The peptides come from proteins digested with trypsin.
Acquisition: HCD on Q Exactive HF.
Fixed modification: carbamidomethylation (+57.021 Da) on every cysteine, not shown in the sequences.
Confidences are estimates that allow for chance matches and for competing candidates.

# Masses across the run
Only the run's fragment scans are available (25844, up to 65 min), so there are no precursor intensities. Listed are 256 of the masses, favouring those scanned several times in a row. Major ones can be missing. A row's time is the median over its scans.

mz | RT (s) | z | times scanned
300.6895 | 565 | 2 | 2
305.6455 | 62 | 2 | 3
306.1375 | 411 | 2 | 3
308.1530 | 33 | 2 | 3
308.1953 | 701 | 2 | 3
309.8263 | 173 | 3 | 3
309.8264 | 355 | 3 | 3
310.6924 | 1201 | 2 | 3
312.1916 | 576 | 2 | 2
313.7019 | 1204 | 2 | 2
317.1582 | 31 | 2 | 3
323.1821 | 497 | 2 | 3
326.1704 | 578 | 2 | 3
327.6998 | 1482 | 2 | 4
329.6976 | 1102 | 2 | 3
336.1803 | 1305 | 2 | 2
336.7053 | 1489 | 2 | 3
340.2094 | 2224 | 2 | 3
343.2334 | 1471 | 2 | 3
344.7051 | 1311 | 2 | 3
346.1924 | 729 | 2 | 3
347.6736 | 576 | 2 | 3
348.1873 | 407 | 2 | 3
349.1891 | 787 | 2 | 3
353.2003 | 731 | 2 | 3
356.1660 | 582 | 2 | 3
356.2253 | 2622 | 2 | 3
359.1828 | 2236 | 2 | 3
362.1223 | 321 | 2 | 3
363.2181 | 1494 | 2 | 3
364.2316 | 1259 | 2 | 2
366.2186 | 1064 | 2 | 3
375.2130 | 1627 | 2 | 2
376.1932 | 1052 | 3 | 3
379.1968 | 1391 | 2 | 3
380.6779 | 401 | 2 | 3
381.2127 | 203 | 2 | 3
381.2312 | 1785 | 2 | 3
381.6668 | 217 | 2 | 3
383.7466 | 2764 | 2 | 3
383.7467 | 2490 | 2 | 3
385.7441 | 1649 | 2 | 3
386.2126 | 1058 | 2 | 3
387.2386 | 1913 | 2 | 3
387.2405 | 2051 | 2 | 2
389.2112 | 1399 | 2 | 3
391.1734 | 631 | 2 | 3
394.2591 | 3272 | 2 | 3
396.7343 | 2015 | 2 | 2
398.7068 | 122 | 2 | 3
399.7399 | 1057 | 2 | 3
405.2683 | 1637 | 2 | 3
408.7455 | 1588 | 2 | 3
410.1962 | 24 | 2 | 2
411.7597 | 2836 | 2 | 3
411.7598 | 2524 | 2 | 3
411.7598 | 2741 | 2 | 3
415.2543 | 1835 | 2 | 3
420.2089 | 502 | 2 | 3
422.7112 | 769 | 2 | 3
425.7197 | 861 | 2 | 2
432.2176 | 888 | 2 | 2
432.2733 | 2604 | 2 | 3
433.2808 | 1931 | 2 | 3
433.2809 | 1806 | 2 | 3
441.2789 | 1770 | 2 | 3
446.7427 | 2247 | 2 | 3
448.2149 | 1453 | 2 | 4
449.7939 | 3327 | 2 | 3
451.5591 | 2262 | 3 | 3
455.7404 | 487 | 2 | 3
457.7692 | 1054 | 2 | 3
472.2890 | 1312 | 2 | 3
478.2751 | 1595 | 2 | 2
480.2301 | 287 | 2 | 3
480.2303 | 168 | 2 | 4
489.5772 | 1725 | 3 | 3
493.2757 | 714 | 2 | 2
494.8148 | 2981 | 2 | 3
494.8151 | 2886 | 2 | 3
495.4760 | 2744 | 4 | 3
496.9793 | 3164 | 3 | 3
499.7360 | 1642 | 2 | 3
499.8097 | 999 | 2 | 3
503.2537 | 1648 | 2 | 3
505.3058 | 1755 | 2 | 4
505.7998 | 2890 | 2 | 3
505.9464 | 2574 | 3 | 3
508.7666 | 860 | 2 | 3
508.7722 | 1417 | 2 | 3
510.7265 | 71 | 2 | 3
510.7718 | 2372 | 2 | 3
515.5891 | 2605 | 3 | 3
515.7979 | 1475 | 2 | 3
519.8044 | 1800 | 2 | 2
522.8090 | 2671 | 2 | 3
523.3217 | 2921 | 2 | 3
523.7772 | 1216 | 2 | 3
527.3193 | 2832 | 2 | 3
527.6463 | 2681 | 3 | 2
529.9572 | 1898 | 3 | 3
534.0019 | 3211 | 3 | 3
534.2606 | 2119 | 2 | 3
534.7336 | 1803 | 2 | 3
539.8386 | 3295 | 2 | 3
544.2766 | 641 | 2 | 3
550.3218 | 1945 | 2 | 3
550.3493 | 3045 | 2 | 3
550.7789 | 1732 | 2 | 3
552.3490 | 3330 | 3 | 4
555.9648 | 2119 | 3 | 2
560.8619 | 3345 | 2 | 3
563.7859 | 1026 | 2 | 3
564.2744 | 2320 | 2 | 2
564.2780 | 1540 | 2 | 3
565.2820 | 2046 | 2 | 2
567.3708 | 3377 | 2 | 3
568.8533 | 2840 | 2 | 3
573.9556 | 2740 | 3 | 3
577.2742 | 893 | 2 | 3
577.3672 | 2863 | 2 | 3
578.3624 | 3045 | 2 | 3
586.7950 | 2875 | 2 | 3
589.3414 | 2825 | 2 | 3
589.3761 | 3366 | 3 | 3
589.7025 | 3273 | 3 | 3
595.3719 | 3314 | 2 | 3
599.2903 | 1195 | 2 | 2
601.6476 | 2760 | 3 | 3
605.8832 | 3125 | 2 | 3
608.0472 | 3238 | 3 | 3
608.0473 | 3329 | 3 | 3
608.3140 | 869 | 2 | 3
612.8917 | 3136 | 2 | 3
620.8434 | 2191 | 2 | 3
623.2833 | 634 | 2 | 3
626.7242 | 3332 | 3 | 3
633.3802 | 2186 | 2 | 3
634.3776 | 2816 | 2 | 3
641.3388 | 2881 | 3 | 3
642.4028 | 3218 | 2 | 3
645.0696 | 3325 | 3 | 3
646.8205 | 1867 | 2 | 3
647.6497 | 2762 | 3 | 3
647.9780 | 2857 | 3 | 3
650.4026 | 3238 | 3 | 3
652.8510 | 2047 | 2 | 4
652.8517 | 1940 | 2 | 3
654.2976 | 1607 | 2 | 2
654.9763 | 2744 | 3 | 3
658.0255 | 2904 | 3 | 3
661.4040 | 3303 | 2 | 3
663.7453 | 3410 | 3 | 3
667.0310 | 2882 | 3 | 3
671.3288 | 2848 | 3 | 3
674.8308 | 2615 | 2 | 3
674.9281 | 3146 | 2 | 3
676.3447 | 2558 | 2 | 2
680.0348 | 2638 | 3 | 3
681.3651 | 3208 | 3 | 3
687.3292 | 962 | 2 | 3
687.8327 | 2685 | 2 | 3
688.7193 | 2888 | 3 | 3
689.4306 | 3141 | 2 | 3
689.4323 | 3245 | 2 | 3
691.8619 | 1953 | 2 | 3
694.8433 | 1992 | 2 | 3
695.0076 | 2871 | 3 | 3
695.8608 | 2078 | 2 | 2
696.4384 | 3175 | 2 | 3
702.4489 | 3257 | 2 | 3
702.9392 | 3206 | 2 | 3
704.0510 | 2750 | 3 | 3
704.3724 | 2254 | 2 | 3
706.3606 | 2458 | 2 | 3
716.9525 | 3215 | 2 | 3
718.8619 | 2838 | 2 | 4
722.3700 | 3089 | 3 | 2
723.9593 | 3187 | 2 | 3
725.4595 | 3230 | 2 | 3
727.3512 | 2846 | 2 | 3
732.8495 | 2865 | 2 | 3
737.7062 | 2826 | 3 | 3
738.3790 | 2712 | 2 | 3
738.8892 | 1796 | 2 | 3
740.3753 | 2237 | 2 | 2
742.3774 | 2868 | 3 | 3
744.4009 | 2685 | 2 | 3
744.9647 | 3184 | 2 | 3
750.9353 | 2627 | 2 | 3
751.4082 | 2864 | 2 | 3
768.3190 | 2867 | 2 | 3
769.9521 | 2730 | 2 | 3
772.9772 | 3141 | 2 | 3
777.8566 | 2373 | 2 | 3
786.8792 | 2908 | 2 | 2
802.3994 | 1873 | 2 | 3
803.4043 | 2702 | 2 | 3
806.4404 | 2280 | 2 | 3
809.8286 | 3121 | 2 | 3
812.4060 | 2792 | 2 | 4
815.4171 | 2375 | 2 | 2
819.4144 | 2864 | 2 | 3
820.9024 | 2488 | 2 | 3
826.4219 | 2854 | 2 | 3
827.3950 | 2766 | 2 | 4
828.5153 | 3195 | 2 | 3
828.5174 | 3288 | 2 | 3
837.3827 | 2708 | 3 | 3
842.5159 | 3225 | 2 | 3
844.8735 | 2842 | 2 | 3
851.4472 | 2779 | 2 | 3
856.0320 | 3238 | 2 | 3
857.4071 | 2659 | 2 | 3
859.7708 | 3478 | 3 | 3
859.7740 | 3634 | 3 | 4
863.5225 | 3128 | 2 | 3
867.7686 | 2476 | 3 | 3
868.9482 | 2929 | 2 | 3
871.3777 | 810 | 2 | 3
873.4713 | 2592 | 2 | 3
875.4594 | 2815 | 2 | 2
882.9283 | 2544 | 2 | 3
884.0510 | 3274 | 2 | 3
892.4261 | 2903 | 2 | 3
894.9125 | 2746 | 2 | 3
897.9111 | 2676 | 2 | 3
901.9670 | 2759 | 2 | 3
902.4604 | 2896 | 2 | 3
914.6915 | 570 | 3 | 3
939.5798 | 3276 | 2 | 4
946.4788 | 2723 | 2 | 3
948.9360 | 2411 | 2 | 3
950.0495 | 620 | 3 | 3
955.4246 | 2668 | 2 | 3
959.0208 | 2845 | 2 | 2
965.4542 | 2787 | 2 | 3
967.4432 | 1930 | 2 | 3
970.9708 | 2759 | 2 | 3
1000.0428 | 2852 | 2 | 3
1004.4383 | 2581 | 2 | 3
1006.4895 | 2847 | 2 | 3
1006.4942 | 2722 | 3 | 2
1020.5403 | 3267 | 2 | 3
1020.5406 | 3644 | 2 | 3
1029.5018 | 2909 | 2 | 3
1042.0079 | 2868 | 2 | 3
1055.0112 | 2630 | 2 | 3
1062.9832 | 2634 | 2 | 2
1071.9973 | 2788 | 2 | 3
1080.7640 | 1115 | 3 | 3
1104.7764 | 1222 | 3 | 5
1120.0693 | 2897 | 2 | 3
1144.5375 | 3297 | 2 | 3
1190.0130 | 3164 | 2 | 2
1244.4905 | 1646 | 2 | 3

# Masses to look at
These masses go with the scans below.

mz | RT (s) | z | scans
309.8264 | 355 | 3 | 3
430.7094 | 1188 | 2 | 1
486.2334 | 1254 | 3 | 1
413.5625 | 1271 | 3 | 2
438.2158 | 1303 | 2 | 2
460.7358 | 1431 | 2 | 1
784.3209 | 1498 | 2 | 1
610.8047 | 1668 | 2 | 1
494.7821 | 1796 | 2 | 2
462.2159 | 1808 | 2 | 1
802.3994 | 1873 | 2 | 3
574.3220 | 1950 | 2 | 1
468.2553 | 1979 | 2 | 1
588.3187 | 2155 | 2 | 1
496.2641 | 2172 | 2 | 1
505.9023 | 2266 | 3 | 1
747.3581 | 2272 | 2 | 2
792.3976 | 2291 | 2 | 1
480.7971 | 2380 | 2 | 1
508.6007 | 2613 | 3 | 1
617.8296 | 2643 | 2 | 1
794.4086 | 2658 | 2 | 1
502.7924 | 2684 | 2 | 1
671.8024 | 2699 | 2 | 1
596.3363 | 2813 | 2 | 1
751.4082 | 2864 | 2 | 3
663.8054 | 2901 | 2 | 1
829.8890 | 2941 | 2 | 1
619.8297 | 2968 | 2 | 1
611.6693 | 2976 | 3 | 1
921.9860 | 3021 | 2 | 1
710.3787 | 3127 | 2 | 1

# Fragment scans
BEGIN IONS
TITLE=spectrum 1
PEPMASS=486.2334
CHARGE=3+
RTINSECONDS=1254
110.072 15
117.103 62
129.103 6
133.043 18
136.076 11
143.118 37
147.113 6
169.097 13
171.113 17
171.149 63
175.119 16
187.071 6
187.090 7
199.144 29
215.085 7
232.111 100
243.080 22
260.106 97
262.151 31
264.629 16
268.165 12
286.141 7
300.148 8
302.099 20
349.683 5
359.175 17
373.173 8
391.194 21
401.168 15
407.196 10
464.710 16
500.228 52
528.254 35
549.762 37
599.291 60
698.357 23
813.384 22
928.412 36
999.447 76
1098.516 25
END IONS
Ion assignments:
y1 +R: 175.119
y2 +S: 262.151
y3 +E: 391.194
y4 +H: 528.254
y4++: 264.629
y5 +A: 599.291
y5++: 300.148
y6 +V: 698.357
y6++: 349.683
y7 +D: 813.384
y7++: 407.196
y8 +D: 928.412
y8++: 464.710
y9 +A: 999.447
y9++: 500.228
y10 +V: 1098.516
y10++: 549.762
b2 +VC: 260.106
b3 +V: 359.175
a2: 232.111
internal-VA-CO: 143.118
internal-VA: 171.113
internal-VV-CO: 171.149
internal-AD: 187.071
internal-VV: 199.144
internal-VAD: 286.141
internal-ADD: 302.099
internal-VADD: 401.168
immonium H: 110.072
immonium C(cam): 133.043
Peptide matches: {"VCVVADDVAHESR": "99%"}

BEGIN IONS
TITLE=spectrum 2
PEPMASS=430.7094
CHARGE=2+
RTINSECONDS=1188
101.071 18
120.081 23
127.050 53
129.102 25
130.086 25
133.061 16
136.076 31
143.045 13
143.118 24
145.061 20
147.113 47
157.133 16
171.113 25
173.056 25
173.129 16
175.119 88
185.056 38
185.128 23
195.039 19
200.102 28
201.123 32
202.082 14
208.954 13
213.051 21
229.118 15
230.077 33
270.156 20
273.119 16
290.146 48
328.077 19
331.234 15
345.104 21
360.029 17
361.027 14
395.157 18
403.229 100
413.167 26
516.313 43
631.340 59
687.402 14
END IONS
Ion assignments:
y1 +R: 175.119
y2 +D: 290.146
y3 +I: 403.229
y4 +L: 516.313
y5 +D: 631.340
b2 +DN: 230.077
b3 +D: 345.104
y2-NH3: 273.119
b2-NH3: 213.051
b3-NH3: 328.077
a2: 202.082
internal-DL-CO: 201.123
internal-DL: 229.118
Peptide matches: {"DNDLIDR": "99%"}

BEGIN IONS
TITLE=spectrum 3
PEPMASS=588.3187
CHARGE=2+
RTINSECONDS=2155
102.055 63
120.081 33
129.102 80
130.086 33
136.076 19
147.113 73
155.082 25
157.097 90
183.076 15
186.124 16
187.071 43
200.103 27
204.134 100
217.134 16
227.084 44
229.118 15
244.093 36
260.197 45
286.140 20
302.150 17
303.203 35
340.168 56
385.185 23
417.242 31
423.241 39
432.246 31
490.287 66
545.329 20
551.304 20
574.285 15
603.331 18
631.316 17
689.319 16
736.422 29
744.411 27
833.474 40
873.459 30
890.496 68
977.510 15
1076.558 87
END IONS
Ion assignments:
y1 +K: 147.113
y2 +I: 260.197
y4 +TE: 490.287
y6 +FV: 736.422
y7 +P: 833.474
y7++: 417.242
y8 +G: 890.496
y10 +GE: 1076.558
b2 +VG: 157.097
b3 +E: 286.140
y1-NH3: 130.086
a2: 129.102
internal-GP: 155.082
internal-GE: 187.071
internal-GEG: 244.093
internal-GPF: 302.150
internal-PFVTE: 574.285
immonium E: 102.055
immonium F: 120.081
Peptide matches: {"VGEGPFVTEIK": "99%"}

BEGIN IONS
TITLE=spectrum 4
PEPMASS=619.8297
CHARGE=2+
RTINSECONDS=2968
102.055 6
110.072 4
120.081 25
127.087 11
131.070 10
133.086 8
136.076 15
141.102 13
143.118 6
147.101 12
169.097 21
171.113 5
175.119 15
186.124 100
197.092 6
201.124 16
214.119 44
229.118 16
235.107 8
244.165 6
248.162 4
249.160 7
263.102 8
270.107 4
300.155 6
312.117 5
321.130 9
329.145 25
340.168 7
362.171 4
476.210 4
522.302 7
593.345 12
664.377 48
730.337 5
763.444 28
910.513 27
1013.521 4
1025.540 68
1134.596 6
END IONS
Ion assignments:
y1 +R: 175.119
y4 +SFI: 522.302
y5 +A: 593.345
y6 +A: 664.377
y7 +V: 763.444
y8 +F: 910.513
y9 +D: 1025.540
b2 +NV: 214.119
b3 +D: 329.145
b4 +F: 476.210
b2-NH3: 197.092
b3-NH3: 312.117
a2: 186.124
internal-VA-CO: 143.118
internal-VA: 171.113
internal-SF: 235.107
internal-DF: 263.102
internal-VDF: 362.171
immonium F: 120.081
Peptide matches: {"NVDFVAASFIR": "99%"}

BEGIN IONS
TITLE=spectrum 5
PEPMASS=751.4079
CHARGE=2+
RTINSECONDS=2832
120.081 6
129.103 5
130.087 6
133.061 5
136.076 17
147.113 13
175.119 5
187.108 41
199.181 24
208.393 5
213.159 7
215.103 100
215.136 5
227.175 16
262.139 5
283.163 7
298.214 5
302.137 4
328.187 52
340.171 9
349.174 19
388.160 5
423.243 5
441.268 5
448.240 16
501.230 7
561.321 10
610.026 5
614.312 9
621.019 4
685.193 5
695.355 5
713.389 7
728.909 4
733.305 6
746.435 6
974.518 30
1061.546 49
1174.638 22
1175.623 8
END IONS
Ion assignments:
y1 +K: 147.113
y2 +D: 262.139
y3 +S: 349.174
y4 +V: 448.240
y5 +L: 561.321
y10: 974.518
y11 +S: 1061.546
y12 +L: 1174.638
b2 +DV: 215.103
b3 +L: 328.187
b4 +L: 441.268
y1-H2O: 129.103
y1-NH3: 130.087
a2: 187.108
internal-LL-CO: 199.181
internal-VL: 213.159
internal-LL: 227.175
internal-ALL: 298.214
internal-VSD: 302.137
Peptide matches: {"DVLLSGGDALLVSDK": "99%"}

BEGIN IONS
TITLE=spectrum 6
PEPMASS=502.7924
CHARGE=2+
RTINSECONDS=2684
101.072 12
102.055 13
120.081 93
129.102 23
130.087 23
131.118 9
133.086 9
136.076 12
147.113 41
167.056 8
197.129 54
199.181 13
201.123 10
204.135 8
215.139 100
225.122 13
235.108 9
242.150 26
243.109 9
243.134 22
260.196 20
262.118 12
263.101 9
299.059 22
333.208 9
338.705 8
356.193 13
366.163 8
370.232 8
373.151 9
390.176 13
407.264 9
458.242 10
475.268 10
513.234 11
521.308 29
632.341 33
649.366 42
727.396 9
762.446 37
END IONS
Ion assignments:
y1 +K: 147.113
y2 +I: 260.196
y3 +F: 407.264
y4 +N: 521.308
y5 +Q: 649.366
y6 +L: 762.446
b2 +EL: 243.134
y1-H2O: 129.102
y1-NH3: 130.087
y5-NH3: 632.341
b2-H2O: 225.122
a1: 102.055
a2: 215.139
internal-LQ: 242.150
internal-QN: 243.109
internal-NF: 262.118
internal-LQN: 356.193
internal-QNF: 390.176
immonium Q: 101.072
immonium F: 120.081
Peptide matches: {"ELLQNFIK": "99%"}

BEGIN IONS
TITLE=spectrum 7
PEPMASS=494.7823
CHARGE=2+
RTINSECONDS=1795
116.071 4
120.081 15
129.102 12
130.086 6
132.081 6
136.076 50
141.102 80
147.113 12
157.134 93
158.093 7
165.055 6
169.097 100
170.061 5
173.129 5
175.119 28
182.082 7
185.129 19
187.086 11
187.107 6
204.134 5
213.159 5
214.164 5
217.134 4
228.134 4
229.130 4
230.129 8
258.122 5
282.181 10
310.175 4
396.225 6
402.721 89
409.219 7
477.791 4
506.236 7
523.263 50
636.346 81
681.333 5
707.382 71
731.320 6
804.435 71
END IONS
Ion assignments:
y1 +R: 175.119
y3 +YA: 409.219
y4 +N: 523.263
y5 +I: 636.346
y6 +A: 707.382
y7 +P: 804.435
y7++: 402.721
b2 +AI: 185.129
b3 +P: 282.181
y1-NH3: 158.093
y2-NH3: 229.130
y4-NH3: 506.236
a2: 157.134
internal-PA-CO: 141.102
internal-PA: 169.097
internal-IN: 228.134
internal-PAIN: 396.225
immonium Y: 136.076
Peptide matches: {"AIPAINYAR": "99%"}

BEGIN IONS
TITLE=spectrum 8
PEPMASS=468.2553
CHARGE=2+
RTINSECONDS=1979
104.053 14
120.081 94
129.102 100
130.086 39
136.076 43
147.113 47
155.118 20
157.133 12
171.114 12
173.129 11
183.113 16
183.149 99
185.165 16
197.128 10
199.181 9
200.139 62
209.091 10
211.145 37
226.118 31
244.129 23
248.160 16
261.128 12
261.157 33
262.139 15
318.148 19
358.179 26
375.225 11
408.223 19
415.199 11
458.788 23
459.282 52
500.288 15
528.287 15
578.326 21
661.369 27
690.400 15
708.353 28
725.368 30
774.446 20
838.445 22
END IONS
Ion assignments:
y1 +K: 147.113
y2 +N: 261.157
y3 +F: 408.223
y5 +GI: 578.326
y6 +M[+15.9949]: 725.368
y7 +L: 838.445
b2 +PL: 211.145
b3 +M[+15.9949]: 358.179
b4 +G: 415.199
b5 +I: 528.287
y1-H2O: 129.102
y1-NH3: 130.086
y2-NH3: 244.129
y6-CH4SO: 661.369
y7-CH4SO: 774.446
a2: 183.149
a5: 500.288
internal-GI: 171.114
internal-LM[+15.9949]: 261.128
internal-LM[+15.9949]G: 318.148
immonium M: 104.053
immonium F: 120.081
Peptide matches: {"PLM[+15.9949]GIFNK": "99%"}

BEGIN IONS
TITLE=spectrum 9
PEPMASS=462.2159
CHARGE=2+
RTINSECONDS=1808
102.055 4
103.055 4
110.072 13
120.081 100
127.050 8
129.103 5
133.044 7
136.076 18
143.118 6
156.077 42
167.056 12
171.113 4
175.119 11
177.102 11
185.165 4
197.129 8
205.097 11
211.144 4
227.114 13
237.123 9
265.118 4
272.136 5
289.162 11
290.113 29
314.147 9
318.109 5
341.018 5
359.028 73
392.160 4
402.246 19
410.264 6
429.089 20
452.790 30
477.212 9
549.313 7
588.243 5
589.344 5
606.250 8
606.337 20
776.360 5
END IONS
Ion assignments:
y1 +H: 156.077
y2 +A: 227.114
y3 +S: 314.147
y4 +Y: 477.212
y5 +E: 606.250
y7 +GI: 776.360
b2 +FG: 205.097
y5-H2O: 588.243
a2: 177.102
internal-GI-CO: 143.118
internal-GI: 171.113
immonium E: 102.055
immonium H: 110.072
immonium F: 120.081
immonium Y: 136.076
Peptide matches: {"FGIEYSAH": "99%"}

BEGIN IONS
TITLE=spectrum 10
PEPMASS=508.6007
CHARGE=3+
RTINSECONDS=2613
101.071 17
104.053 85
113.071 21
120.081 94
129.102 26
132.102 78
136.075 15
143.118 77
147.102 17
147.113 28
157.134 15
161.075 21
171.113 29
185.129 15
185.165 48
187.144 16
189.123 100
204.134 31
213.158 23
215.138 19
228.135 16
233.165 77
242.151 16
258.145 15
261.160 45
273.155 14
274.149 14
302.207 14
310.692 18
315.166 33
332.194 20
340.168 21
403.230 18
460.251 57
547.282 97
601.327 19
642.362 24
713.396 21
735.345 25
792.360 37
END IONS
Ion assignments:
y1 +K: 147.113
y2 +G: 204.134
y3 +Q: 332.194
y4 +A: 403.230
y5 +G: 460.251
y6 +S: 547.282
y8 +GM: 735.345
y9 +G: 792.360
b2 +LF: 261.160
y1-H2O: 129.102
y3-NH3: 315.166
a2: 233.165
internal-GL-CO: 143.118
internal-GL: 171.113
internal-IT-CO: 187.144
internal-IT: 215.138
internal-GLG: 228.135
internal-SGL: 258.145
immonium Q: 101.071
immonium M: 104.053
immonium F: 120.081
Peptide matches: {"LFITSGLGGMSGAQGK": "99%"}

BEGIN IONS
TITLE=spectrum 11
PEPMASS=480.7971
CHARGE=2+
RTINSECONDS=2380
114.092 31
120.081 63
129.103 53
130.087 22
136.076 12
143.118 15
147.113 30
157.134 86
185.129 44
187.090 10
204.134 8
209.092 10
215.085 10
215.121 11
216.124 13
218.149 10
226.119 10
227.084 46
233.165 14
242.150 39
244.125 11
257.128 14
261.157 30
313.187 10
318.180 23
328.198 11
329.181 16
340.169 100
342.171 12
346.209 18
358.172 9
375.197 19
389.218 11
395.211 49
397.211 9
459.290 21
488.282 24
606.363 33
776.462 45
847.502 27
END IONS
Ion assignments:
y1 +K: 147.113
y2 +A: 218.149
y3 +Q: 346.209
y4 +I: 459.290
y5 +F: 606.363
y7 +GL: 776.462
y8 +A: 847.502
b2 +LA: 185.129
b3 +G: 242.150
y1-H2O: 129.103
y1-NH3: 130.087
y3-H2O: 328.198
y3-NH3: 329.181
a2: 157.134
internal-IQA: 313.187
internal-GLF: 318.180
internal-FIQ: 389.218
immonium F: 120.081
Peptide matches: {"LAGLFIQAK": "99%"}

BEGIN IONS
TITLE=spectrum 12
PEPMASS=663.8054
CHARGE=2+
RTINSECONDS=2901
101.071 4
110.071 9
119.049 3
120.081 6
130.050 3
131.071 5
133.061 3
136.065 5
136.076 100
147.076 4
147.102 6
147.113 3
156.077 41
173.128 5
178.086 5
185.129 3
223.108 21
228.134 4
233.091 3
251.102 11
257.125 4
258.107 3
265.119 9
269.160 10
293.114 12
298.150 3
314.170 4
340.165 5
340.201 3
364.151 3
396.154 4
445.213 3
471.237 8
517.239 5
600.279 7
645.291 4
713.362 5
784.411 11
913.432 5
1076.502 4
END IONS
Ion assignments:
y1 +H: 156.077
y2 +L: 269.160
y3 +A: 340.201
y4 +M: 471.237
y5 +E: 600.279
y6 +L: 713.362
y8 +EA: 913.432
y9 +Y: 1076.502
b2 +YS: 251.102
b2-H2O: 233.091
b3-H2O: 396.154
a2: 223.108
internal-AL: 185.129
internal-YE-CO: 265.119
internal-YE: 293.114
internal-EAL: 314.170
internal-YEA: 364.151
internal-ALEM: 445.213
immonium H: 110.071
immonium Y: 136.076
Peptide matches: {"YSYEALEMALH": "99%"}

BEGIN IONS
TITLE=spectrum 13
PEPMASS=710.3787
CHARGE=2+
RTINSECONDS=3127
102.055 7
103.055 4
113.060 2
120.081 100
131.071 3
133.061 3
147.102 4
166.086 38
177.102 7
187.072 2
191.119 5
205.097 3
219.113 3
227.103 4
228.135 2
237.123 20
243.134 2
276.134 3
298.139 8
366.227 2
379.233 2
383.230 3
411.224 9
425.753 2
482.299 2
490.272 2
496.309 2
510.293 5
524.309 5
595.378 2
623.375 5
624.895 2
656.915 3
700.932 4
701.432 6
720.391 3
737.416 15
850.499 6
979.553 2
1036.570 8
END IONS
Ion assignments:
y1 +F: 166.086
y2 +A: 237.123
b4: 411.224
b5 +L: 524.309
b6 +V: 623.375
b7 +N: 737.416
b8 +I: 850.499
b9 +E: 979.553
b10 +G: 1036.570
y2-H2O: 219.113
b7-NH3: 720.391
a4: 383.230
a5: 496.309
a6: 595.378
internal-GF-CO: 177.102
internal-EG: 187.072
internal-GF: 205.097
internal-PE: 227.103
internal-NI: 228.135
internal-IE: 243.134
internal-GFA: 276.134
internal-PEA: 298.139
internal-PEALV: 510.293
immonium E: 102.055
immonium F: 120.081
Peptide matches: {"LPEALVNIEGFAF": "99%"}

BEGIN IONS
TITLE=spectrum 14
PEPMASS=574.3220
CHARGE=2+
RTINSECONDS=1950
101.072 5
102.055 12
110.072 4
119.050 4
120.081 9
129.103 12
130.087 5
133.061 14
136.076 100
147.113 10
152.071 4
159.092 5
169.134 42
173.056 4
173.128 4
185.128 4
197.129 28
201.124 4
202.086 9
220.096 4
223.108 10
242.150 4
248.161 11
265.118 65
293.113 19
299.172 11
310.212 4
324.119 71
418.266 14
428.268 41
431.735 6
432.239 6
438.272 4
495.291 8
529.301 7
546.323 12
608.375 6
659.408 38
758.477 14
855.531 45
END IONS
Ion assignments:
y1 +K: 147.113
y2 +T: 248.161
y4 +GI: 418.266
y5 +Q: 546.323
y6 +I: 659.408
y7 +V: 758.477
y8 +P: 855.531
y8++: 428.268
b2 +YE: 293.113
y1-H2O: 129.103
y1-NH3: 130.087
y5-NH3: 529.301
a2: 265.118
internal-PV-CO: 169.134
internal-PV: 197.129
internal-IQ: 242.150
internal-IQG: 299.172
internal-PVI: 310.212
internal-PVIQ: 438.272
internal-PVIQG: 495.291
internal-PVIQGI: 608.375
immonium Q: 101.072
immonium E: 102.055
immonium Y: 136.076
Peptide matches: {"YEPVIQGITK": "99%"}

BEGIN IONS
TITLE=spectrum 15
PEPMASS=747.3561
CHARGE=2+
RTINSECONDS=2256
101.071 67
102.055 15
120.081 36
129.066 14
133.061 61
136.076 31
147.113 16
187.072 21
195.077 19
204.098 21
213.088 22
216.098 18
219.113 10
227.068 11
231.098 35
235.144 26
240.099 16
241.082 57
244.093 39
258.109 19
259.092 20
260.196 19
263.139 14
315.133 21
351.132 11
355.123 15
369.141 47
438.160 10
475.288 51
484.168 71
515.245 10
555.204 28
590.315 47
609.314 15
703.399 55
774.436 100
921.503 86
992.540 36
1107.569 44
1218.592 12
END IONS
Ion assignments:
y1 +K: 147.113
y2 +L: 260.196
y4 +SQ: 475.288
y5 +D: 590.315
y6 +L: 703.399
y7 +A: 774.436
y8 +F: 921.503
y9 +A: 992.540
y10 +D: 1107.569
b2 +EE: 259.092
y11-NH3: 1218.592
y11-H2O++: 609.314
b2-H2O: 241.082
b3-H2O: 369.141
b4-H2O: 484.168
b5-H2O: 555.204
a1: 102.055
a2: 231.098
internal-DA: 187.072
internal-SQ: 216.098
internal-AF: 219.113
internal-EQ-H2O: 240.099
internal-QD: 244.093
internal-EQ: 258.109
internal-QDA: 315.133
immonium Q: 101.071
immonium F: 120.081
Peptide matches: {"EEQDAFALDSQLK": "99%"}

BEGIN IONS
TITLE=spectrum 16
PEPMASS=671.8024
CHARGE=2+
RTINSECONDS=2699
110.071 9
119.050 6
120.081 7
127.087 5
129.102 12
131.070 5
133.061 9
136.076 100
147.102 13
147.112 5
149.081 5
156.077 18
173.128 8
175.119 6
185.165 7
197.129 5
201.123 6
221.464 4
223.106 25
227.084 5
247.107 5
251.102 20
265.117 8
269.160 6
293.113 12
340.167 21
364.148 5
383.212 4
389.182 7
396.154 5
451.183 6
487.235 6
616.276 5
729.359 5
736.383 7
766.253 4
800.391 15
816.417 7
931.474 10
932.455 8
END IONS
Relative to scan 12, this peptide measures about 15.99 Da heavier. Shared peaks include scan 12's b2, y1 and y2. Moved by the same mass: that scan's y4 to 487.235, y5 to 616.276, y6 to 729.359.
Ion assignments:
y1 +H: 156.077
y2 +L: 269.160
y4 +M[+15.9949]A: 487.235
y5 +E: 616.276
y6 +L: 729.359
y7 +A: 800.391
b2 +YS: 251.102
b3-H2O: 396.154
a2: 223.106
internal-YE-CO: 265.117
internal-YE: 293.113
internal-YEA: 364.148
internal-SYEA: 451.183
immonium H: 110.071
immonium Y: 136.076
Peptide matches: {"YSYEALEM[+15.9949]ALH": "99%"}

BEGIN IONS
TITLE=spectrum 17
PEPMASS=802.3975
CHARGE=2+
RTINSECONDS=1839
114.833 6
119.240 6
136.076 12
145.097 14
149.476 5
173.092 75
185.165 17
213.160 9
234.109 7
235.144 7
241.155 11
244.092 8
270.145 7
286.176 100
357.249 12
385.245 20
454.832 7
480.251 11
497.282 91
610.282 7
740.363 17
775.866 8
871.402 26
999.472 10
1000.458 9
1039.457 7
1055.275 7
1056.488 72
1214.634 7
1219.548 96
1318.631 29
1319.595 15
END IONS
Ion assignments:
y5: 497.282
y7 +NE: 740.363
y8 +M: 871.402
y9 +Q: 999.472
y10 +G: 1056.488
y11 +Y: 1219.548
y11++: 610.282
y12 +V: 1318.631
b2 +TA: 173.092
b3 +L: 286.176
b4 +V: 385.245
y5-NH3: 480.251
y10-NH3: 1039.457
a2: 145.097
a4: 357.249
internal-LV-CO: 185.165
internal-LV: 213.160
internal-NE: 244.092
immonium Y: 136.076
Peptide matches: {"TALVYGQMNEPPGAR": "99%"}

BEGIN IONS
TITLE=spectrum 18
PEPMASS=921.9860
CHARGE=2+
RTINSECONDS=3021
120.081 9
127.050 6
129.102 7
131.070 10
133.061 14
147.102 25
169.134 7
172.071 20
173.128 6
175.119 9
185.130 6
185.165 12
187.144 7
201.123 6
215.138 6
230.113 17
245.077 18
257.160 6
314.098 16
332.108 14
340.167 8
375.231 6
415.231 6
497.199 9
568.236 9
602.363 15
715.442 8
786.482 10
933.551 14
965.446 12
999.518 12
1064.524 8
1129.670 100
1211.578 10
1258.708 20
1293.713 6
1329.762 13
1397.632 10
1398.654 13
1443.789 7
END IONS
Ion assignments:
y1 +R: 175.119
y3 +SL: 375.231
y6 +GGL: 602.363
y7 +I: 715.442
y8 +A: 786.482
y9 +F: 933.551
y11 +PV: 1129.670
y12 +E: 1258.708
y13 +A: 1329.762
y14 +N: 1443.789
b2 +GN: 172.071
b5-NH3: 497.199
b6-NH3: 568.236
a3: 257.160
internal-LS-CO: 173.128
internal-AI: 185.130
internal-LS: 201.123
internal-PVFA: 415.231
immonium F: 120.081
Peptide matches: {"GNLDNAEPVFAIGGLSLR": "99%"}

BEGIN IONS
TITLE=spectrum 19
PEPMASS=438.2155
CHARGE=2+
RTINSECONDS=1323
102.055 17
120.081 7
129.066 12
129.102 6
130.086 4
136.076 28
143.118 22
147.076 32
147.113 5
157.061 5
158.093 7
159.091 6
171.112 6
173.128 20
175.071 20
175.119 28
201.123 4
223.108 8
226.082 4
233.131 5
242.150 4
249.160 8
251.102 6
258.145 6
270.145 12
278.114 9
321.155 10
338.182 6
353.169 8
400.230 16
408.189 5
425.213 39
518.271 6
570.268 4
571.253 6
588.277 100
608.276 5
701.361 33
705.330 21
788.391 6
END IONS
Ion assignments:
y1 +R: 175.119
y2 +Y: 338.182
y3 +S: 425.213
y4 +Y: 588.277
y5 +I: 701.361
y6 +S: 788.391
b2 +SS: 175.071
y1-NH3: 158.093
y2-NH3: 321.155
y3-NH3: 408.189
y4-H2O: 570.268
y4-NH3: 571.253
b2-H2O: 157.061
b3-H2O: 270.145
a2: 147.076
internal-SI-CO: 173.128
internal-SI: 201.123
internal-YS-CO: 223.108
internal-YS: 251.102
immonium Y: 136.076
Peptide matches: {"SSIYSYR": "99%"}

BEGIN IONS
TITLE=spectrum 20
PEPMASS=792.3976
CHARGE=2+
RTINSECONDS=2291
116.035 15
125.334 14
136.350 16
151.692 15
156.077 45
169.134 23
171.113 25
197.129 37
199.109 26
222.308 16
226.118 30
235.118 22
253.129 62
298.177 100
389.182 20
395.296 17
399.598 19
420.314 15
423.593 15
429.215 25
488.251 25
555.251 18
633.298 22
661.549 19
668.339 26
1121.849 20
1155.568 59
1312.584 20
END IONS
Ion assignments:
y1 +H: 156.077
y2 +P: 253.129
y5 +SQS: 555.251
y6 +I: 668.339
y10: 1155.568
b2 +TP: 199.109
b3 +V: 298.177
b4 +M: 429.215
y2-H2O: 235.118
a2: 171.113
internal-PV-CO: 169.134
internal-PV: 197.129
internal-PQ: 226.118
internal-PQY: 389.182
internal-PQYV: 488.251
Peptide matches: {"TPVMPQYVISQSPH": "99%"}

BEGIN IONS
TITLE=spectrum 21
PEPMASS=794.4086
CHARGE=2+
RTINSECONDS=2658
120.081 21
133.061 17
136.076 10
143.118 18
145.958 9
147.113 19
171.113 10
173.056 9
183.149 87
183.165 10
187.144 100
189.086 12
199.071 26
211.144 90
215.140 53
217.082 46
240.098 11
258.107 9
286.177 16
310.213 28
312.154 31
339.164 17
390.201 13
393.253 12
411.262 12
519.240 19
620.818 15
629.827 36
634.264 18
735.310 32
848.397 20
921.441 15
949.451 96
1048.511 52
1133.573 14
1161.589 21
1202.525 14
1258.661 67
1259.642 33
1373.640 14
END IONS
Ion assignments:
y1 +K: 147.113
y3 +NE: 390.201
y4 +E: 519.240
y5 +D: 634.264
y6 +T: 735.310
y7 +I: 848.397
y8 +T: 949.451
y9 +V: 1048.511
y10 +L: 1161.589
y11 +P: 1258.661
y11++: 629.827
b2 +DT: 217.082
y11-H2O++: 620.818
b2-H2O: 199.071
b3-H2O: 312.154
a2: 189.086
internal-LP-CO: 183.149
internal-TL-CO: 187.144
internal-LP: 211.144
internal-TL: 215.140
internal-PLV: 310.213
internal-PLVT: 411.262
Peptide matches: {"DTLPLVTITDENEK": "99%"}

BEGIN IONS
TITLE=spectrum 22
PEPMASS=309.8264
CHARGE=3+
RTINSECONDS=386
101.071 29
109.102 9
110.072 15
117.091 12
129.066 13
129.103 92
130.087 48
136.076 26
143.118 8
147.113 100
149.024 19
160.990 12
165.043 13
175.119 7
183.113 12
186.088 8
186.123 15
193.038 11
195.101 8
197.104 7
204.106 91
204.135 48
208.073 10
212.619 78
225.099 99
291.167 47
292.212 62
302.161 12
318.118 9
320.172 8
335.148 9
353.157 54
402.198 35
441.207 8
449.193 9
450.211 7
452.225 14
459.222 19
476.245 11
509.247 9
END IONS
Ion assignments:
y1 +K: 147.113
y2 +G: 204.135
y3 +S: 291.167
y5 +GQ: 476.245
b2 +SH: 225.099
b3 +Q: 353.157
b4 +V: 452.225
b5 +G: 509.247
y1-H2O: 129.103
y1-NH3: 130.087
y2-H2O: 186.123
y4-NH3: 402.198
y5-NH3: 459.222
b3-H2O: 335.148
a2: 197.104
internal-GQ: 186.088
immonium Q: 101.071
immonium H: 110.072
Peptide matches: {"SHQVGQSGK": "99%"}

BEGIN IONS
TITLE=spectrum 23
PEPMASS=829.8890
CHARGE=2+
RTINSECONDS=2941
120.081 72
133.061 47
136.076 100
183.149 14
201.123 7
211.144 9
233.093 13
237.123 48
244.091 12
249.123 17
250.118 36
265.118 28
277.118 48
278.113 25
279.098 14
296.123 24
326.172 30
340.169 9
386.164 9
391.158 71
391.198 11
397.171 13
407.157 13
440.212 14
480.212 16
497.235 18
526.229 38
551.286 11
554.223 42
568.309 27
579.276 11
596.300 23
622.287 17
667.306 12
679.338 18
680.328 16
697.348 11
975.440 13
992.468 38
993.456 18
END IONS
Ion assignments:
y1 +N: 133.061
y2 +Y: 296.123
y3 +T: 397.171
b2 +FE: 277.118
b3 +N: 391.158
b4 +Y: 554.223
b5 +I: 667.306
b8 +PLD: 992.468
y2-H2O: 278.113
y2-NH3: 279.098
b8-NH3: 975.440
a2: 249.123
a4: 526.229
internal-IP-CO: 183.149
internal-VT: 201.123
internal-IP: 211.144
internal-TY-CO: 237.123
internal-EN: 244.091
internal-TY: 265.118
internal-PLD: 326.172
internal-DNGV: 386.164
internal-NYI: 391.198
internal-ENY: 407.157
internal-PLDN: 440.212
internal-PLDNG: 497.235
internal-PLDNGV: 596.300
immonium F: 120.081
immonium Y: 136.076
Peptide matches: {"FENYIPLDNGVTYN": "99%"}

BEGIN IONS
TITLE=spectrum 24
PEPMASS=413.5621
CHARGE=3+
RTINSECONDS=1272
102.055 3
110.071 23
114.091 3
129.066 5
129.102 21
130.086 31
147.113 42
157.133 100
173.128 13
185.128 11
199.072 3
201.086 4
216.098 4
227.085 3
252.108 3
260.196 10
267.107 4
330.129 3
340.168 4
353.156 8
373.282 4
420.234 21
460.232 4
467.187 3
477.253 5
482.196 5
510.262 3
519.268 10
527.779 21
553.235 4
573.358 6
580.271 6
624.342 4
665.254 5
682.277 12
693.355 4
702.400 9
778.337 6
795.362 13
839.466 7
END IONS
Ion assignments:
y1 +K: 147.113
y2 +I: 260.196
y3 +L: 373.282
y5 +AE: 573.358
y6 +E: 702.400
y7 +H: 839.466
y7++: 420.234
y8++ +N: 477.253
y9++ +T: 527.779
b2 +AI: 185.128
y1-H2O: 129.102
y1-NH3: 130.086
b5-H2O: 519.268
a2: 157.133
internal-EA: 201.086
internal-TN: 216.098
internal-NH: 252.108
internal-HE: 267.107
internal-EAE: 330.129
internal-TNH: 353.156
internal-HEAE: 467.187
internal-TNHE: 482.196
immonium E: 102.055
immonium H: 110.071
Peptide matches: {"AITNHEAELIK": "99%"}

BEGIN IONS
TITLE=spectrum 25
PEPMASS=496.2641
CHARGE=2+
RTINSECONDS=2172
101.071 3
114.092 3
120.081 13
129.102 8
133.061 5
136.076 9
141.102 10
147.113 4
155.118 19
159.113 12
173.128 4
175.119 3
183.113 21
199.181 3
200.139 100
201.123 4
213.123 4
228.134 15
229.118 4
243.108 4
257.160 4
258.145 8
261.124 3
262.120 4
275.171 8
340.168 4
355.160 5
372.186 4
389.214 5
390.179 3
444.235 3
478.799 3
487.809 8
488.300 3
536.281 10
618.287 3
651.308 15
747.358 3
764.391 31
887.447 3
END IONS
Ion assignments:
y1 +K: 147.113
y2 +Q: 275.171
y3 +N: 389.214
y4 +F: 536.281
y5 +D: 651.308
y6 +L: 764.391
b2 +NI: 228.134
y1-H2O: 129.102
y2-H2O: 257.160
y2-NH3: 258.145
y3-NH3: 372.186
a2: 200.139
internal-LD-CO: 201.123
internal-LD: 229.118
internal-NQ: 243.108
internal-FN: 262.120
internal-FNQ: 390.179
immonium Q: 101.071
immonium F: 120.081
Peptide matches: {"NILDFNQK": "99%"}

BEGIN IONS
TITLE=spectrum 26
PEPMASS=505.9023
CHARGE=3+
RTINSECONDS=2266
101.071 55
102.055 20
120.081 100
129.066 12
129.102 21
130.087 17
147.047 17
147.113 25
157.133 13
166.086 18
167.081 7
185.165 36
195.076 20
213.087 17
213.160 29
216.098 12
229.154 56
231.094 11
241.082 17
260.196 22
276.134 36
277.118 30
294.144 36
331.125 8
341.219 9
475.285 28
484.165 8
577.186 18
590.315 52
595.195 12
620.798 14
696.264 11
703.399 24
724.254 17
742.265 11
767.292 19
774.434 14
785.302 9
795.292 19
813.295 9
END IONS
Relative to scan 15, the neutral mass is about 21.99 Da heavier. Shared peaks include that scan's y1, y2, y4, y5, y6 and y7.
Ion assignments:
y1 +K: 147.113
y2 +L: 260.196
y4 +SQ: 475.285
y5 +D: 590.315
y6 +L: 703.399
y7 +A: 774.434
b5: 595.195
b6 +F: 742.265
b7 +A: 813.295
y1-H2O: 129.102
y1-NH3: 130.087
y11-NH3++: 620.798
b2-H2O: 241.082
b5-H2O: 577.186
b6-H2O: 724.254
b7-H2O: 795.292
a1: 102.055
a2: 231.094
a7: 785.302
internal-SQ: 216.098
internal-DSQ: 331.125
immonium Q: 101.071
immonium F: 120.081
Peptide matches: {"EEQDAFALDSQLK, carrying a sodium ion in place of a proton (+21.982 Da) at an undetermined site": "90%"}

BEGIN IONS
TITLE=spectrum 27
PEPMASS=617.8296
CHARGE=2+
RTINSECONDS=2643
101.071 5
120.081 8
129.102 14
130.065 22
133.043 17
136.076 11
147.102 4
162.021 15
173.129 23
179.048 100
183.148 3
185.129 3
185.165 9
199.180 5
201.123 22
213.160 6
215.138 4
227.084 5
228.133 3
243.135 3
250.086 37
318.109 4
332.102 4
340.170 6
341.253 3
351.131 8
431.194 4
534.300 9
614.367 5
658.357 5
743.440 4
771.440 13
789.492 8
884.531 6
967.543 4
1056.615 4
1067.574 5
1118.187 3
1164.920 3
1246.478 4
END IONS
Ion assignments:
y1 +C: 179.048
y2 +A: 250.086
y3 +T: 351.131
b3 +KVI: 341.253
b6 +GME: 658.357
b7 +L: 771.440
b8 +I: 884.531
b10 +TA: 1056.615
internal-VI-CO: 185.165
internal-VI: 213.160
internal-IT: 215.138
internal-EL: 243.135
internal-GME: 318.109
internal-IGME: 431.194
immonium C(cam): 133.043
Peptide matches: {"KVIGMELITAC": "99%"}

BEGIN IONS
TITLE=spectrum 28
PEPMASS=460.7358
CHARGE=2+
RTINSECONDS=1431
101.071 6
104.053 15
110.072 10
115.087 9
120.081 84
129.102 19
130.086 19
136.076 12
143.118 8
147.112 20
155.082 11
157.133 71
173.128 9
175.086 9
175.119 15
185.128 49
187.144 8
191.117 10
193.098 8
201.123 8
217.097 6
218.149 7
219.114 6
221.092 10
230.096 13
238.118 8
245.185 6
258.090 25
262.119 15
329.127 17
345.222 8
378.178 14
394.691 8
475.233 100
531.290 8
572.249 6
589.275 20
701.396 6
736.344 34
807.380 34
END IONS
Ion assignments:
y1 +K: 147.112
y2 +A: 218.149
y3 +C: 378.178
y4 +P: 475.233
y4++: 238.118
y5 +N: 589.275
y6 +F: 736.344
y7 +A: 807.380
b2 +IA: 185.128
y1-H2O: 129.102
y1-NH3: 130.086
y2-NH3: 201.123
y5-NH3: 572.249
a2: 157.133
internal-AF-CO: 191.117
internal-AF: 219.114
internal-PC-CO: 230.096
internal-PC: 258.090
internal-FN: 262.119
internal-PCA: 329.127
immonium F: 120.081
Peptide matches: {"IAFNPCAK": "99%"}

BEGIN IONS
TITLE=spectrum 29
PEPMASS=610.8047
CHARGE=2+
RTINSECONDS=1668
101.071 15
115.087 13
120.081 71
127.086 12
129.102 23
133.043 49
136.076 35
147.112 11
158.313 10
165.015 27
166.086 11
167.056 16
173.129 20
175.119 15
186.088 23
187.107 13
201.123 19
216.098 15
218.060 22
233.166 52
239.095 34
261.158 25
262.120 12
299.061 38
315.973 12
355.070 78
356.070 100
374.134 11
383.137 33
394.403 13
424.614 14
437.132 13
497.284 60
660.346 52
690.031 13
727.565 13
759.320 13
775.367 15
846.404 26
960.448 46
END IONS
Ion assignments:
y1 +R: 175.119
y4 +PPQ: 497.284
y5 +Y: 660.346
y6 +D: 775.367
y7 +A: 846.404
y8 +N: 960.448
b2 +LF: 261.158
a2: 233.166
immonium Q: 101.071
immonium F: 120.081
immonium Y: 136.076
Peptide matches: {"LFNADYPPQR": "99%"}

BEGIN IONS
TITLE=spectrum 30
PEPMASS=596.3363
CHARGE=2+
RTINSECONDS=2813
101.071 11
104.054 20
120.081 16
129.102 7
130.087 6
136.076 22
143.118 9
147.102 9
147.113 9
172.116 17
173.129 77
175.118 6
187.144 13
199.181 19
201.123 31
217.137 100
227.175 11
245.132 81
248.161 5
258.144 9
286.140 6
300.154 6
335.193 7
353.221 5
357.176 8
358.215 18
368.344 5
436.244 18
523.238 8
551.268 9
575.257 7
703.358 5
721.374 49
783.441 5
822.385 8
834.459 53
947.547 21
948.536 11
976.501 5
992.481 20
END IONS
Ion assignments:
y1 +K: 147.113
y2 +T: 248.161
y3 +S: 335.193
y4 +T: 436.244
y5 +D: 551.268
y7 +GI: 721.374
y8 +L: 834.459
y9 +I: 947.547
b2 +ML: 245.132
b3 +I: 358.215
y1-H2O: 129.102
y1-NH3: 130.087
y7-H2O: 703.358
a2: 217.137
internal-LI-CO: 199.181
internal-LI: 227.175
internal-GID: 286.140
immonium M: 104.054
Peptide matches: {"MLILGIDTSTK": "99%"}

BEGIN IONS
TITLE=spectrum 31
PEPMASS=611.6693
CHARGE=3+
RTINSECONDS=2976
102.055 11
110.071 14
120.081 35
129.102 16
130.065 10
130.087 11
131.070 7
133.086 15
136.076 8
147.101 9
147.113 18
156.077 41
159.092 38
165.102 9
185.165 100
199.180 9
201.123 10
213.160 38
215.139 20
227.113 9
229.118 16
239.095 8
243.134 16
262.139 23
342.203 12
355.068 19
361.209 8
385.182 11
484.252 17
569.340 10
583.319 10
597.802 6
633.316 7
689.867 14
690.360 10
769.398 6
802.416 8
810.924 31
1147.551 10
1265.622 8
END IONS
Ion assignments:
y1 +K: 147.113
y2 +D: 262.139
y3 +V: 361.209
y11++: 597.802
y12 +A: 1265.622
y12++: 633.316
y13++ +I: 689.867
y15++ +EI: 810.924
b2 +LV: 213.160
b3 +E: 342.203
y1-H2O: 129.102
y1-NH3: 130.087
y15-NH3++: 802.416
a2: 185.165
internal-VE-CO: 201.123
internal-EI-CO: 215.139
internal-VE: 229.118
internal-EI: 243.134
immonium E: 102.055
Peptide matches: {"LVEIIAGLNTPTDIVDK with a sodium ion in place of a proton (+21.982 Da); the site is not settled": "90%"}

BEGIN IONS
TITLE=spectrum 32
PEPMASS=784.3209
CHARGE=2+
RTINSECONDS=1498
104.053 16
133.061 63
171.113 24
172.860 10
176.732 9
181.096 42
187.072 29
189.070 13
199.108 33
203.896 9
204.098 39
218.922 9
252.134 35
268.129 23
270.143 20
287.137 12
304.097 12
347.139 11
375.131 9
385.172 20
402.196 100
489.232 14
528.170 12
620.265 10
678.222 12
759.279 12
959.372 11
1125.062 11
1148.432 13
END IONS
Ion assignments:
y1 +N: 133.061
y2 +A: 204.098
y4 +PT: 402.196
y5 +S: 489.232
b2 +MG: 189.070
b3 +D: 304.097
b4 +A: 375.131
b7 +DGM: 678.222
y2-NH3: 187.072
y3-H2O: 287.137
y4-NH3: 385.172
b8-H2O: 759.279
b13-H2O: 1148.432
a4: 347.139
internal-PT-CO: 171.113
internal-PT-H2O: 181.096
internal-PT: 199.108
internal-PTA-H2O: 252.134
internal-PTA: 270.143
immonium M: 104.053
Peptide matches: {"MGDADGMVSGSASPTAN": "99%"}

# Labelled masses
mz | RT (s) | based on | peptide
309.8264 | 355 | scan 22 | SHQVGQSGK
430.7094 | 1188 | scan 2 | DNDLIDR
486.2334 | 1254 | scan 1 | VCVVADDVAHESR
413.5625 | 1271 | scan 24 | AITNHEAELIK
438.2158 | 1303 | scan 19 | SSIYSYR
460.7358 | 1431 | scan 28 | IAFNPCAK
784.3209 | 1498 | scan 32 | MGDADGMVSGSASPTAN
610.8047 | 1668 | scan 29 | LFNADYPPQR
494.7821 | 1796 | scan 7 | AIPAINYAR
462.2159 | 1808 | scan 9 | FGIEYSAH
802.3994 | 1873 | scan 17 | TALVYGQMNEPPGAR
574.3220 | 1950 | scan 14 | YEPVIQGITK
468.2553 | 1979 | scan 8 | PLM[+15.9949]GIFNK
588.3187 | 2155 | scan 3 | VGEGPFVTEIK
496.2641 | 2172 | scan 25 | NILDFNQK
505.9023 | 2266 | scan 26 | EEQDAFALDSQLK plus a sodium ion in place of a proton (+21.982 Da), site not determined
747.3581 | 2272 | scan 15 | EEQDAFALDSQLK
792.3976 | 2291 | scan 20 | TPVMPQYVISQSPH
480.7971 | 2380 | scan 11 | LAGLFIQAK
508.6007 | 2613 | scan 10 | LFITSGLGGMSGAQGK
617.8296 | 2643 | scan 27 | KVIGMELITAC
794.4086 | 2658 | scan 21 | DTLPLVTITDENEK
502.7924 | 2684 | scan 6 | ELLQNFIK
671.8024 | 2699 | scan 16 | YSYEALEM[+15.9949]ALH
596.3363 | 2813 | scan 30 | MLILGIDTSTK
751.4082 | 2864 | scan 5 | DVLLSGGDALLVSDK
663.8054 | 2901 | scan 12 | YSYEALEMALH
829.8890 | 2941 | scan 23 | FENYIPLDNGVTYN
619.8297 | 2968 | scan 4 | NVDFVAASFIR
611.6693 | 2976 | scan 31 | LVEIIAGLNTPTDIVDK + a sodium ion in place of a proton (+21.982 Da) (site open)
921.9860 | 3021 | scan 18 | GNLDNAEPVFAIGGLSLR
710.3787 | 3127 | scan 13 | LPEALVNIEGFAF